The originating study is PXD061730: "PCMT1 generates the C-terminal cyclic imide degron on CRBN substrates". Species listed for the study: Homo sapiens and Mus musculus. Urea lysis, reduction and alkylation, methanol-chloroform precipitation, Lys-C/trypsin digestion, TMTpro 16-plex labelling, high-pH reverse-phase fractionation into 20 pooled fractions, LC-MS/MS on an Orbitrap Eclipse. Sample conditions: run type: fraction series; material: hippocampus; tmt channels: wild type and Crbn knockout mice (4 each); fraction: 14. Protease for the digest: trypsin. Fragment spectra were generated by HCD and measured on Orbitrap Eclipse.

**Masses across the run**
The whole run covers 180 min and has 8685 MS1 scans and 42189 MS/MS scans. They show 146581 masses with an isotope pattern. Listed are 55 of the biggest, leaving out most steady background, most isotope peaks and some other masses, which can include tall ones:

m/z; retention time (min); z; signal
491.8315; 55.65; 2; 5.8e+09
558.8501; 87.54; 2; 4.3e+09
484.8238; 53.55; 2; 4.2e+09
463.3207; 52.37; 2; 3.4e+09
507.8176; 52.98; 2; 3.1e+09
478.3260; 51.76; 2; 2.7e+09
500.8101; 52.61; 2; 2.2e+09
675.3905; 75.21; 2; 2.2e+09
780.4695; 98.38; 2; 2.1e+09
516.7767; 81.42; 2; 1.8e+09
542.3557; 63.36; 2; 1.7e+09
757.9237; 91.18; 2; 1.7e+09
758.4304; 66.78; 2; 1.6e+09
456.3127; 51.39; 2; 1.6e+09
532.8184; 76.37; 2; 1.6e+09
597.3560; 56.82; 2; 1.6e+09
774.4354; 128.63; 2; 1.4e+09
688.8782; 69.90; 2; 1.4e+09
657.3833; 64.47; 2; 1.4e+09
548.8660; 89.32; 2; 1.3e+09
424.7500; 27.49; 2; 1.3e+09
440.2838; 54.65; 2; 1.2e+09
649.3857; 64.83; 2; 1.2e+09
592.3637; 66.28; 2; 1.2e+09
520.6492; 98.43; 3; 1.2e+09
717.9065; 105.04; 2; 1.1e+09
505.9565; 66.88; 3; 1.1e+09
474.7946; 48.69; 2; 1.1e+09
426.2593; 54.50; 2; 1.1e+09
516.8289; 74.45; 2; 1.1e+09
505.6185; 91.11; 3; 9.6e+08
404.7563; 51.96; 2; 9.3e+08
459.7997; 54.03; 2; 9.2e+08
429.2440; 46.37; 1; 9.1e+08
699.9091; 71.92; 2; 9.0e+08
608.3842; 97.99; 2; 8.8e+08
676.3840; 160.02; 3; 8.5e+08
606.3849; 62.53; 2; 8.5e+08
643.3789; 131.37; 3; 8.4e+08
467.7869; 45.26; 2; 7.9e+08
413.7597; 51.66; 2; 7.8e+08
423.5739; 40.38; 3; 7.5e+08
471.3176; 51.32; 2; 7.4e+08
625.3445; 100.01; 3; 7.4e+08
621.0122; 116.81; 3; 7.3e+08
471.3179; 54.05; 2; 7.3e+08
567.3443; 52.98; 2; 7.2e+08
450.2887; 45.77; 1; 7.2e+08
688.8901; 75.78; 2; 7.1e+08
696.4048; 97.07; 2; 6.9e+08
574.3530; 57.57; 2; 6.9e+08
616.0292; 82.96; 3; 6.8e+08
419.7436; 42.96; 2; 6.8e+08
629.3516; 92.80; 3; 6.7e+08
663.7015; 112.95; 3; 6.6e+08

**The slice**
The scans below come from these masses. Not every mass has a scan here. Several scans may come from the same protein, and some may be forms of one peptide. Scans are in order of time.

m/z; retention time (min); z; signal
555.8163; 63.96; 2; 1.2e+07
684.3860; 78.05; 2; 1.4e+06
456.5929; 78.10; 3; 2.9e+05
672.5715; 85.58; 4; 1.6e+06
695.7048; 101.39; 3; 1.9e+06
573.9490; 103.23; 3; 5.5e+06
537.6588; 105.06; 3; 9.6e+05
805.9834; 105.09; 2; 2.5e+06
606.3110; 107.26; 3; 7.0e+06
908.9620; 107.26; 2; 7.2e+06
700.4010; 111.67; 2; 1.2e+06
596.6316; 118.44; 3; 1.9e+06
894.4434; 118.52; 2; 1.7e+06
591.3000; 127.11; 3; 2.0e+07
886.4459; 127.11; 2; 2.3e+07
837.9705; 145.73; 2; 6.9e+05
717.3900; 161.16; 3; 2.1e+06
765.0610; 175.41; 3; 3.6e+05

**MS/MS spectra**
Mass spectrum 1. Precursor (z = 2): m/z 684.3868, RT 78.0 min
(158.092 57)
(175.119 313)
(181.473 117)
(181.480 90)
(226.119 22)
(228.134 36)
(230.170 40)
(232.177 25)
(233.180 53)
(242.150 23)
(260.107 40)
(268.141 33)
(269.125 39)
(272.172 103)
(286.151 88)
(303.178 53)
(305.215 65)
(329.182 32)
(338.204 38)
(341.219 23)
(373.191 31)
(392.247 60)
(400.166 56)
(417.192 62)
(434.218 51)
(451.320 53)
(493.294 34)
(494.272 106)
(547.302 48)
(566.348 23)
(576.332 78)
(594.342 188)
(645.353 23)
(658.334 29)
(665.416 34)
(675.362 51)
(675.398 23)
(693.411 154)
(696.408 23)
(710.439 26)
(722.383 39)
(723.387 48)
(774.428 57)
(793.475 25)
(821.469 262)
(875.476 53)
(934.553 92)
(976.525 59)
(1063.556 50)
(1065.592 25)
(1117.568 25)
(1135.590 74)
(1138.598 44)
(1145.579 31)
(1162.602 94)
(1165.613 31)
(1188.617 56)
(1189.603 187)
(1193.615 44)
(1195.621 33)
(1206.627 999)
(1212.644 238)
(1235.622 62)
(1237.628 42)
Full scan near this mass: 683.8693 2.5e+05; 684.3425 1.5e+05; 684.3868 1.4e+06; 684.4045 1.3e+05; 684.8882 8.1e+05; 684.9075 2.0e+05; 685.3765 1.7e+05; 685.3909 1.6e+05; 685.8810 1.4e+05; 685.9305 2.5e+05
Interpreted peaks:
mz,ion
158.09,y1-17
175.12,y1
286.15,y2-17
303.18,y2
305.22,intact tag
329.18,internal-TVQ
341.22,internal-VQL
373.19,internal-QLM
392.25,b1
417.19,y3-17
434.22,y3
493.29,b2
547.30,y4
566.35,a3
576.33,b3-18
594.34,b3
658.33,y5-17
665.42,a4
675.36,y5
675.40,b4-18
693.41,b4
774.43,y6
793.48,a5
821.47,b5
875.48,y7
934.55,b6
976.53,y8
1065.59,b7
Peptide: (+304.21)-STTVQLMQR (confidence 99%)
Source protein: ATP-dependent translocase ABCB1 (Abcb1a, P21447) (or a close relative)

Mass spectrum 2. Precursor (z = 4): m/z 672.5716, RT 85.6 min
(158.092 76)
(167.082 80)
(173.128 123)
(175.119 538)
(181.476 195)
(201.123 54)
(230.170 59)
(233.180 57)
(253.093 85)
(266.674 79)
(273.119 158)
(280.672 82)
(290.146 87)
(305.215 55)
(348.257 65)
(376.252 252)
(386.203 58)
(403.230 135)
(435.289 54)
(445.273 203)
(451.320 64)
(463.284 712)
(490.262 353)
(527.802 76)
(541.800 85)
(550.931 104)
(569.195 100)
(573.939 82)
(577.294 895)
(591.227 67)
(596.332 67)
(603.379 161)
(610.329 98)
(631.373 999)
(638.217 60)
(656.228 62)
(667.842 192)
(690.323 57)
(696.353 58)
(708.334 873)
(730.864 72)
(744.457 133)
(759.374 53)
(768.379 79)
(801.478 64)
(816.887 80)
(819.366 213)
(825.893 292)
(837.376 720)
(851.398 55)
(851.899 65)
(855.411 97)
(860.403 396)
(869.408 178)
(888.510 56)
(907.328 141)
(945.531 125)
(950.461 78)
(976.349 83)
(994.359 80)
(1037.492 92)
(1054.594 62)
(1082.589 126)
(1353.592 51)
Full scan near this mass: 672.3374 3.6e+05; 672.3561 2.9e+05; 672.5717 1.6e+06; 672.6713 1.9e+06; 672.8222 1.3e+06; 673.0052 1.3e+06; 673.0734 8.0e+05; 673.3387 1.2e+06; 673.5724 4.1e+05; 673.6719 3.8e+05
Interpreted peaks:
mz,ion
158.09,y1-17
173.13,internal-SL-28
175.12,y1
201.12,internal-SL
253.09,internal-HD
273.12,y2-17
290.15,y2
305.22,intact tag
348.26,a1
376.25,b1
386.20,y3-17
403.23,y3
435.29,a2
445.27,b2-18
463.28,b2
490.26,y4
541.80,b9^2
550.93,b15^3
577.29,y5
603.38,a4
610.33,b10^2
631.37,b4
667.84,b11^2
690.32,y6-18
696.35,b12^2
708.33,y6
730.86,b13-18^2
744.46,b5
759.37,b14-18^2
768.38,b14^2
801.48,b6
816.89,b15-18^2
819.37,y7-18
825.89,b15^2
837.38,y7
860.40,b16-18^2
869.41,b16^2
888.51,b7
945.53,b8
950.46,y8
1037.49,y9
1054.59,a9
1082.59,b9
1353.59,y13
Peptide: (+304.21)-ASPALGSGHHDGSGDSLEMSSLDR (confidence 99%)
Source protein: Mitochondrial import receptor subunit TOM70 (Tomm70, Q9CZW5)

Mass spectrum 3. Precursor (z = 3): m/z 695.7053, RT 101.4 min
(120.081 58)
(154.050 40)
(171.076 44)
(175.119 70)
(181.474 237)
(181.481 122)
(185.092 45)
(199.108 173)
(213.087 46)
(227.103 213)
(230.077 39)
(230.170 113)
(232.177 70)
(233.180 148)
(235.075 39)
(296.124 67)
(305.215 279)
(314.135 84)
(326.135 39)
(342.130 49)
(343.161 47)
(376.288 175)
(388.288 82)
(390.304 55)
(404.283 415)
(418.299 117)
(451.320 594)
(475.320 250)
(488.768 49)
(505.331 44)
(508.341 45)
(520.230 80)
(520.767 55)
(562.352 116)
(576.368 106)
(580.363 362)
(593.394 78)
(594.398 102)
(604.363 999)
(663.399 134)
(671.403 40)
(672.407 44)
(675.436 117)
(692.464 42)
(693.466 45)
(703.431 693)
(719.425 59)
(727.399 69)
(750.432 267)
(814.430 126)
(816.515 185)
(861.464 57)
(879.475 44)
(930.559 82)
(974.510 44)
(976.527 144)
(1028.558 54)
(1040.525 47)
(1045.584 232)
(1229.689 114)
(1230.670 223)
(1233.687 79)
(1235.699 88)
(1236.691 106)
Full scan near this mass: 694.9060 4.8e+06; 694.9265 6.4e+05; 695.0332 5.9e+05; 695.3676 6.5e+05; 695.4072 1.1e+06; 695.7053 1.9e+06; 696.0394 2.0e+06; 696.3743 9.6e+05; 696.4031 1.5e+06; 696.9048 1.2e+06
Interpreted peaks:
mz,ion
185.09,internal-DP-28
199.11,internal-PE-28
213.09,internal-DP
227.10,internal-PE
230.08,internal-ND
235.08,internal-SM(+15.99)
296.12,internal-PES-18
305.22,intact tag
314.14,internal-PES
342.13,internal-DPE
343.16,internal-LND
376.29,a1
404.28,b1
451.32,y1
475.32,b2
488.77,y6-64^2
520.77,y6^2
562.35,y2-18
576.37,a3
580.36,y2
604.36,b3
663.40,y3-64
675.44,a4
703.43,b4
727.40,y3
750.43,y4-64
814.43,y4
816.52,b5
879.48,y5-64
930.56,b6
976.53,y6-64
1028.56,b7-17
1040.53,y6
1045.58,b7
Peptide: (+304.21)-VAEVLNDPESM(+15.99)EK(+304.21) (confidence 99%)
Source protein: Kinesin light chain 1 (Klc1, O88447)

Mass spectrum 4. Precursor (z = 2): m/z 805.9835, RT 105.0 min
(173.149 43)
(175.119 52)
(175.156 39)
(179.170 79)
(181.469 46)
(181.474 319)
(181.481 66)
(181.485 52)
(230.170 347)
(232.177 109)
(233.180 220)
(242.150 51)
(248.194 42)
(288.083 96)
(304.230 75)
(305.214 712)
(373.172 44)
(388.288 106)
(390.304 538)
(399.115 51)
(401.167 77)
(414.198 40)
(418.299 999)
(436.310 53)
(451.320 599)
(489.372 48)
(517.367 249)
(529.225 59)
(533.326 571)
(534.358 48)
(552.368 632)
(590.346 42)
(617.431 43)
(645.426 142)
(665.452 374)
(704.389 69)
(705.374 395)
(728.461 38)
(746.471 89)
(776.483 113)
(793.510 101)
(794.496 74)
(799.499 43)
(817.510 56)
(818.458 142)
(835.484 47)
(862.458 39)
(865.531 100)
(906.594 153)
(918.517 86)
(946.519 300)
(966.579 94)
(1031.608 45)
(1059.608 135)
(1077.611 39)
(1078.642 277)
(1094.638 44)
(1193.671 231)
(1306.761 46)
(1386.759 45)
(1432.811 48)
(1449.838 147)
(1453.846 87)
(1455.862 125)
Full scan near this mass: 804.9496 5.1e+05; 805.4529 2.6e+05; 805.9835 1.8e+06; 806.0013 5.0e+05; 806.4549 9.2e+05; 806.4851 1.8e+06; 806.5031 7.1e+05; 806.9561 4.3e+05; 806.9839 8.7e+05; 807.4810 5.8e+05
Interpreted peaks:
mz,ion
242.15,internal-LQ
288.08,internal-N(+0.98)GD
305.21,intact tag
390.30,a1
401.17,internal-N(+0.98)GDL
414.20,internal-GDLQ
418.30,b1
451.32,y1
533.33,b2
534.36,y2-18
552.37,y2
590.35,b3
665.45,y3
705.37,b4
776.48,y4-17
793.51,y4
818.46,b5
906.59,y5
918.52,a6
946.52,b6
1031.61,a7
1059.61,b7
1078.64,y7
1193.67,y8
Peptide: (+304.21)-IN(+0.98)GDLQITK(+304.21) (confidence 99%)
Source protein: Galectin (Gm49486, E9QAC6)

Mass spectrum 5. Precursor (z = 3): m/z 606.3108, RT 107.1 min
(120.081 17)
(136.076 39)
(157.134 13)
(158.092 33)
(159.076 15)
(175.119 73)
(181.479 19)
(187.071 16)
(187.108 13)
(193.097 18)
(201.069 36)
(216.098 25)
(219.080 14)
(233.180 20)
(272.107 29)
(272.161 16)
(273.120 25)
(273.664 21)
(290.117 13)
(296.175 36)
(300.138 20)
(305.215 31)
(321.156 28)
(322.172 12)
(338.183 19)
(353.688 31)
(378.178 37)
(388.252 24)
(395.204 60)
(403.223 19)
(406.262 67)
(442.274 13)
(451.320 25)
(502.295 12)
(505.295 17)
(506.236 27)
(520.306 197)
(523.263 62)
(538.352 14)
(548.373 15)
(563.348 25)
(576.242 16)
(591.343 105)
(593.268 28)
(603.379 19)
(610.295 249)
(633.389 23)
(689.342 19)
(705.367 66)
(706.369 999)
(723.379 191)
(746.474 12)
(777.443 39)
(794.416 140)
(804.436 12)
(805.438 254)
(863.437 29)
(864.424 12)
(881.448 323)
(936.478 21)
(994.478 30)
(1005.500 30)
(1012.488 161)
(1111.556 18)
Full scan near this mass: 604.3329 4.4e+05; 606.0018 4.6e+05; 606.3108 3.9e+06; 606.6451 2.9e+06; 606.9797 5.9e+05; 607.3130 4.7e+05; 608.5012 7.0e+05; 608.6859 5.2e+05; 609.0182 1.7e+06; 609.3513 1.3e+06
Interpreted peaks:
mz,ion
136.08,Imm-Y
158.09,y1-17
159.08,internal-SA
175.12,y1
187.07,internal-AD
201.07,internal-MS-18
216.10,internal-SQ
219.08,internal-MS
272.11,internal-MSA-18
272.16,internal-SAL
273.12,internal-SQG
290.12,internal-MSA
305.22,intact tag
321.16,y2-17
338.18,y2
378.18,y3-17
395.20,y3
406.26,b1
502.30,b2-18
506.24,y4-17
520.31,b2
523.26,y4
563.35,a3
591.34,b3
593.27,y5-17
610.30,y5
689.34,b4-17
705.37,y6-18
706.37,b4
723.38,y6
777.44,a5
794.42,y7
805.44,b5
863.44,y8-18
864.42,y8-17
881.45,y8
936.48,b6
994.48,y9-18
1005.50,b7-18
1012.49,y9
1111.56,y10
Peptide: (+304.21)-TNADVMSALSQGYR (confidence 99%)
Source protein: Tyrosine-protein kinase Lyn (Lyn, P25911)

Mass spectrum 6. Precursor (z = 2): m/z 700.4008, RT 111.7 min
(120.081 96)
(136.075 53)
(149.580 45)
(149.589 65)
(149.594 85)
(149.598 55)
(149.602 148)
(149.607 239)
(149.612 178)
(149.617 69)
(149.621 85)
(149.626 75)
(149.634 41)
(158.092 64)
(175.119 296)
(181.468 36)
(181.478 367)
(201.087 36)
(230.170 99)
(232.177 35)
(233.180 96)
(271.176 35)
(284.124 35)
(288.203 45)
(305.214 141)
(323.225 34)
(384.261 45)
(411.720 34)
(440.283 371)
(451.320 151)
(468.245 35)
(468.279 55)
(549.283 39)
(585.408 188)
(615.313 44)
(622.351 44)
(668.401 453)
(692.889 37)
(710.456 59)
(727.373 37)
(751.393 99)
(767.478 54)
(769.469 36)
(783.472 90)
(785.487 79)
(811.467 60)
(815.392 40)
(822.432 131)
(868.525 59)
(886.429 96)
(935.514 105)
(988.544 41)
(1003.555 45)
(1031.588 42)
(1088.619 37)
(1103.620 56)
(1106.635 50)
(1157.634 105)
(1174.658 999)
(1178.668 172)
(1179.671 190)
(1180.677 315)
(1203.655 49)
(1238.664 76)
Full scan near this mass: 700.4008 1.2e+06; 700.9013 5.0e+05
Interpreted peaks:
mz,ion
136.08,Imm-Y
158.09,y1-17
175.12,y1
271.18,y2-17
288.20,y2
305.21,intact tag
384.26,y3-17
440.28,a1
468.28,b1
585.41,y5
615.31,b2
622.35,b3-64
668.40,parent-64^2
751.39,b4-64
767.48,y7-18
785.49,y7
815.39,b4
822.43,b5-64
868.53,y8-64
886.43,b5
935.51,b6-64
Peptide: (+304.21)-YM(+15.99)AEALLLR (confidence 99%)
Source protein: Mitochondrial import receptor subunit TOM70 (Tomm70, Q9CZW5)

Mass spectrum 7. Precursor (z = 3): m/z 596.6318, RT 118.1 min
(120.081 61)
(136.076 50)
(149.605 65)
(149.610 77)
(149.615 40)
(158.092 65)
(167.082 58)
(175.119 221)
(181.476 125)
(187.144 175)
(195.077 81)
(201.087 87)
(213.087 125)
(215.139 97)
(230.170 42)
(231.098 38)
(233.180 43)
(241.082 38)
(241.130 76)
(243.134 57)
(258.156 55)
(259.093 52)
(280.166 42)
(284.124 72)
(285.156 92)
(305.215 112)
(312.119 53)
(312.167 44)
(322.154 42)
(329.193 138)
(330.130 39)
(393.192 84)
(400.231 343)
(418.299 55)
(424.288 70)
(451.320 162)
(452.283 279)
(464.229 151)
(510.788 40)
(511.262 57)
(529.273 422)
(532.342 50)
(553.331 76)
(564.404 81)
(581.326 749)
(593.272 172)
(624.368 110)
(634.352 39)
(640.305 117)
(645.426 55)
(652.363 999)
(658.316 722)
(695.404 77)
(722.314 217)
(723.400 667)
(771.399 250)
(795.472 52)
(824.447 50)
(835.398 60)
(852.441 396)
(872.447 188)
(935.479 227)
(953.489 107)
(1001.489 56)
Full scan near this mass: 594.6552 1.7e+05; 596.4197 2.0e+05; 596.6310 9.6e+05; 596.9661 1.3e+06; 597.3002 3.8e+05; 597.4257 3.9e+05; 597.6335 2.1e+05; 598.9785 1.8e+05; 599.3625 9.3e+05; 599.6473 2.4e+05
Interpreted peaks:
mz,ion
120.08,Imm-F
158.09,y1-17
175.12,y1
187.14,internal-TL-28
201.09,internal-EA
213.09,internal-ET-18
215.14,internal-TL
231.10,internal-ET
241.08,internal-EE-18
243.13,internal-LE
258.16,y2-64
259.09,internal-EE
305.22,intact tag
312.12,internal-EEA-18
322.15,y2
329.19,y3-64
330.13,internal-EEA
393.19,y3
400.23,y4-64
424.29,a1
452.28,b1
464.23,y4
529.27,y5-64
553.33,a2
581.33,b2
593.27,y5
624.37,a3
634.35,b3-18
652.36,b3
658.32,y6-64
695.40,a4
722.31,y6
723.40,b4
771.40,y7-64
824.45,a5
835.40,y7
852.44,b5
872.45,y8-64
935.48,b6-18
953.49,b6
1001.49,y9-64
Peptide: (+304.21)-FEAAETLEEAAM(+15.99)R (confidence 99%)
Source protein: Kinesin light chain 1 (Klc1, O88447)

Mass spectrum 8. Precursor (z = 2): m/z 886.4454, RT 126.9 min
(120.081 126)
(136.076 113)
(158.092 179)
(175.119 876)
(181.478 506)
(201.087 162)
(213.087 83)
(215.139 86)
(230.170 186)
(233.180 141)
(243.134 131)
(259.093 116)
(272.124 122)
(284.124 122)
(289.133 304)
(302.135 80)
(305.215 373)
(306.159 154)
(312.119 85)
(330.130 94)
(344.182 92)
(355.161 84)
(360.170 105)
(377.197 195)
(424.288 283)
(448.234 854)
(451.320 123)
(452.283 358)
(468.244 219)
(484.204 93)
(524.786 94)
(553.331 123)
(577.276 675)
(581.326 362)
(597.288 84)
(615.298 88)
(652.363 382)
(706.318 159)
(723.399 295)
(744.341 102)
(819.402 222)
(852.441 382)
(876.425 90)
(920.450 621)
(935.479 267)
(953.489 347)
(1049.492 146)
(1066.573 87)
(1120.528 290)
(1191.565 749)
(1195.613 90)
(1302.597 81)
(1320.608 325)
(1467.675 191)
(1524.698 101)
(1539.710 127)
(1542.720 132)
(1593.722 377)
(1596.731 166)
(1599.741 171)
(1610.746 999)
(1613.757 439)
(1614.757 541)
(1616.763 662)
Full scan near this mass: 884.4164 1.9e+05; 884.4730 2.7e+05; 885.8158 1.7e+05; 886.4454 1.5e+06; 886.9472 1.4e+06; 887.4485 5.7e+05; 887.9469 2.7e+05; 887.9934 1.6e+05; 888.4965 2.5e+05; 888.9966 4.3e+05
Against scan 7, this peptide measures about 16.00 Da lighter. The peaks in common include scan 7's b1, b2, b3, b4, b5, b6 and y1. Shifted by that mass: scan 7's y2 to 306.16, y3 to 377.20, y4 to 448.23, y5 to 577.28, y6 to 706.32.
Interpreted peaks:
mz,ion
120.08,Imm-F
158.09,y1-17
175.12,y1
201.09,internal-EA
215.14,internal-TL
243.13,internal-LE
259.09,internal-EE
272.12,internal-EAA
284.12,internal-AET-18
289.13,y2-17
302.14,internal-AET
305.22,intact tag
306.16,y2
312.12,internal-EEA-18
330.13,internal-EEA
344.18,internal-ETL
360.17,y3-17
377.20,y3
424.29,a1
448.23,y4
452.28,b1
553.33,a2
577.28,y5
581.33,b2
652.36,b3
706.32,y6
723.40,b4
819.40,y7
852.44,b5
920.45,y8
935.48,b6-18
953.49,b6
1049.49,y9
1066.57,b7
1120.53,y10
1191.57,y11
1195.61,b8
1302.60,y12-18
1320.61,y12
Peptide: (+304.21)-FEAAETLEEAAMR (confidence 99%)
Source protein: Kinesin light chain 1 (Klc1, O88447)

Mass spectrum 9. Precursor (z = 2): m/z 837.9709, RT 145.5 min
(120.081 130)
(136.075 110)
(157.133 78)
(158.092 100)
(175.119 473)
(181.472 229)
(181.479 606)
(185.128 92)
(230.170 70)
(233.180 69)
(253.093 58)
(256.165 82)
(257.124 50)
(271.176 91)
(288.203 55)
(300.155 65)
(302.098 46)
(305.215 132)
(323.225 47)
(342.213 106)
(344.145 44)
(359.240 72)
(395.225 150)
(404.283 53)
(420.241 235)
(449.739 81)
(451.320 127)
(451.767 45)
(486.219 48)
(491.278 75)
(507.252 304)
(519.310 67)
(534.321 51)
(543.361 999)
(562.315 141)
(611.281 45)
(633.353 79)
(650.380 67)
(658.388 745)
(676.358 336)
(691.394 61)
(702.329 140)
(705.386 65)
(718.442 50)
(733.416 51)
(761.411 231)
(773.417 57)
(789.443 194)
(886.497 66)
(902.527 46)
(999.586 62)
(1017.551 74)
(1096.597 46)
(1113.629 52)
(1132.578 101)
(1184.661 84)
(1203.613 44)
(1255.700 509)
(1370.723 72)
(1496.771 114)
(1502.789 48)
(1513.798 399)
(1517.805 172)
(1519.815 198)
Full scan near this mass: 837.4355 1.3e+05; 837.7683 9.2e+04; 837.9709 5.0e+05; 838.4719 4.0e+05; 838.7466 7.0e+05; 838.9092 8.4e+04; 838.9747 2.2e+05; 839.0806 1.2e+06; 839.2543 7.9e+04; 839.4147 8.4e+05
Interpreted peaks:
mz,ion
157.13,internal-AL-28
158.09,y1-17
175.12,y1
185.13,internal-AL
256.17,internal-ALA
257.12,internal-AAN
271.18,y2-17
288.20,y2
300.16,internal-DAL
302.10,internal-N(+0.98)DA
305.22,intact tag
342.21,y3-17
344.15,internal-LN(+0.98)D
359.24,y3
420.24,b1
491.28,b2
534.32,a3
543.36,y5
562.32,b3
658.39,y6
676.36,b4
773.42,y7
789.44,b5
886.50,y8
902.53,b6
999.59,y9
1017.55,b7
1096.60,y10-17
1113.63,y10
1132.58,b8
1184.66,y11
1203.61,b9
1255.70,y12
1370.72,b11-17
Peptide: (+304.21)-DAANLLN(+0.98)DALAIR (confidence 99%)
Source protein: Kinesin light chain 1 (Klc1, O88447)

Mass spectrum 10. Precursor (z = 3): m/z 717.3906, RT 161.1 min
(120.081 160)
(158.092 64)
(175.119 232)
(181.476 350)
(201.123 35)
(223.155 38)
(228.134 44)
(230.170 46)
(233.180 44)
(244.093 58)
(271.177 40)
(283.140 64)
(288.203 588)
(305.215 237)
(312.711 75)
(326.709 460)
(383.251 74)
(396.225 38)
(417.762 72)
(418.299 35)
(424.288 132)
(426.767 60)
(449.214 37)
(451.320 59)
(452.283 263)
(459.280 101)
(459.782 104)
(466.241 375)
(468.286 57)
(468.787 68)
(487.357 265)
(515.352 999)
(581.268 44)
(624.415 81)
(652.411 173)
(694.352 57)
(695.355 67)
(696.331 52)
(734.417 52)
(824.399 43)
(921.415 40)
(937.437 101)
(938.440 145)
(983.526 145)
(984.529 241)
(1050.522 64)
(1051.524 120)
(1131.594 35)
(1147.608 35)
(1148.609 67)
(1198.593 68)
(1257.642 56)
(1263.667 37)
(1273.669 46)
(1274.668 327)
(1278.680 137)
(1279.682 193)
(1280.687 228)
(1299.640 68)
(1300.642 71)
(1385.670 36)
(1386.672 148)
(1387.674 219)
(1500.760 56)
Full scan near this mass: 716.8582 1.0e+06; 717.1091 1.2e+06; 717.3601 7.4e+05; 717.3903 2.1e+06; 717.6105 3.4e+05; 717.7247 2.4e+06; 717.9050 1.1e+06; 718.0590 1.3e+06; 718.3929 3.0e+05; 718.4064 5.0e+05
Interpreted peaks:
mz,ion
120.08,Imm-F
158.09,y1-17
175.12,y1
201.12,internal-IS
228.13,internal-IN
244.09,internal-NE
305.22,intact tag
326.71,b3^2
383.25,b4^2
417.76,b5-18^2
426.77,b5^2
449.21,y4-17
466.24,y4
468.29,b6-18^2
487.36,a2
515.35,b2
581.27,y5
624.42,a3
652.41,b3
694.35,y6
937.44,y8
1050.52,y9
1385.67,y12
Peptide: (+304.21)-PLHISTFINELDSGFR (confidence 99%)
Source protein: Translin (Tsn, Q62348)

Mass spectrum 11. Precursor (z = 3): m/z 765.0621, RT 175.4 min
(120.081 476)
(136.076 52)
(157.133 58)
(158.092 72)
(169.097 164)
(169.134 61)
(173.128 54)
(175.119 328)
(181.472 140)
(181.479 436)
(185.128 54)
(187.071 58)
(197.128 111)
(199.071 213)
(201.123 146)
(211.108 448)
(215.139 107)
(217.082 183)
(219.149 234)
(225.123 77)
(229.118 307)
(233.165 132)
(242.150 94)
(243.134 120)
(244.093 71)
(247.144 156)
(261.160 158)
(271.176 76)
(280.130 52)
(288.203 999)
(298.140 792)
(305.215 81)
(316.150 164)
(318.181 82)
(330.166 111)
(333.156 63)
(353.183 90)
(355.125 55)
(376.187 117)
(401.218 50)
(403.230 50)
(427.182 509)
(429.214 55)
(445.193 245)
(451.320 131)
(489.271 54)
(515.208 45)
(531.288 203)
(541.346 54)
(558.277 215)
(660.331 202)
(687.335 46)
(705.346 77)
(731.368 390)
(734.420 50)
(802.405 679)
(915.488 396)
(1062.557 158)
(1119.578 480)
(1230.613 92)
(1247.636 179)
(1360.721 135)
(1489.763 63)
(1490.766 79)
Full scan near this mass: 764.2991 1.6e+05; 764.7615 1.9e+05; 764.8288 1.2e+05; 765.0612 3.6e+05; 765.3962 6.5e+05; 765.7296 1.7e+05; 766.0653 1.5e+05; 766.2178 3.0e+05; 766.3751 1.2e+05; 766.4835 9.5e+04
Interpreted peaks:
mz,ion
120.08,Imm-F
157.13,internal-LA-28
158.09,y1-17
175.12,y1
185.13,internal-LA
199.07,internal-SE-18
201.12,a2
211.11,b2-18
215.14,internal-EI-28
217.08,internal-SE
219.15,internal-FV-28
225.12,internal-EI-18
229.12,b2
233.17,internal-IF-28
242.15,internal-LQ
243.13,internal-EI
244.09,internal-QD
247.14,internal-FV
261.16,internal-IF
271.18,y2-17
288.20,y2
298.14,b3-18
316.15,b3
318.18,internal-GFL
330.17,internal-SEI
333.16,internal-QGF
376.19,internal-FVE
403.23,y3
427.18,b4-18
445.19,b4
489.27,internal-EIFV
531.29,y4
558.28,b5
660.33,y5
687.34,b6-18
705.35,b6
731.37,y6
802.41,y7
915.49,y8
1062.56,y9
1119.58,y10
1230.61,y11-17
1247.64,y11
1360.72,y12
1489.76,y13
1490.77,y13+i
Peptide: (+42.01)-SVSEIFVELQGFLAAEQDIR (confidence 99%)
Source protein: Translin (Tsn, Q62348)

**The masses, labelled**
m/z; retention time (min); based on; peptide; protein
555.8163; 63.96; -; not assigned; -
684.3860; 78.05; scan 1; (+304.21)-STTVQLMQR; Abcb1a (or a close relative)
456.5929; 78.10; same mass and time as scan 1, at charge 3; (+304.21)-STTVQLMQR; Abcb1a (or a close relative)
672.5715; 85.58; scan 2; (+304.21)-ASPALGSGHHDGSGDSLEMSSLDR; Tomm70
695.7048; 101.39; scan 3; (+304.21)-VAEVLNDPESM(+15.99)EK(+304.21); Klc1
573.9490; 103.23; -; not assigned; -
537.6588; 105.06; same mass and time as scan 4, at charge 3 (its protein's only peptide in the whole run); (+304.21)-IN(+0.98)GDLQITK(+304.21); Galectin (E9QAC6) (rests on one peptide)
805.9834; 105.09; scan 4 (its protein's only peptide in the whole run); (+304.21)-IN(+0.98)GDLQITK(+304.21); Galectin (E9QAC6) (rests on one peptide)
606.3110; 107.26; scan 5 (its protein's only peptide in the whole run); (+304.21)-TNADVMSALSQGYR; Lyn (rests on one peptide)
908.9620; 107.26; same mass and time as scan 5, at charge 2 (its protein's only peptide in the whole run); (+304.21)-TNADVMSALSQGYR; Lyn (rests on one peptide)
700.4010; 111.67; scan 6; (+304.21)-YM(+15.99)AEALLLR; Tomm70
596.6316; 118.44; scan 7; (+304.21)-FEAAETLEEAAM(+15.99)R; Klc1
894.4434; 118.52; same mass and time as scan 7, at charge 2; (+304.21)-FEAAETLEEAAM(+15.99)R; Klc1
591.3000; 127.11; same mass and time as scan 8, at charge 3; (+304.21)-FEAAETLEEAAMR; Klc1
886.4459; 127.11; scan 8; (+304.21)-FEAAETLEEAAMR; Klc1
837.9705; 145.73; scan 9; (+304.21)-DAANLLN(+0.98)DALAIR; Klc1
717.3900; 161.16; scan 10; (+304.21)-PLHISTFINELDSGFR; Tsn
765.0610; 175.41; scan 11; (+42.01)-SVSEIFVELQGFLAAEQDIR; Tsn

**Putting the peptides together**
- Scans 2 and 6: 2 peptides of Mitochondrial import receptor subunit TOM70 (Tomm70, Q9CZW5). These scans cover residues 93-116 and 330-338 of its 611 residues.
- Scans 3, 7, 8 and 9: 3 peptides of Kinesin light chain 1 (Klc1, O88447). These scans cover residues 271-283, 479-491 and 505-517 of its 541 residues.
- Scans 10 and 11: 2 peptides of Translin (Tsn, Q62348). These scans cover residues 2-21 and 167-182 of its 228 residues.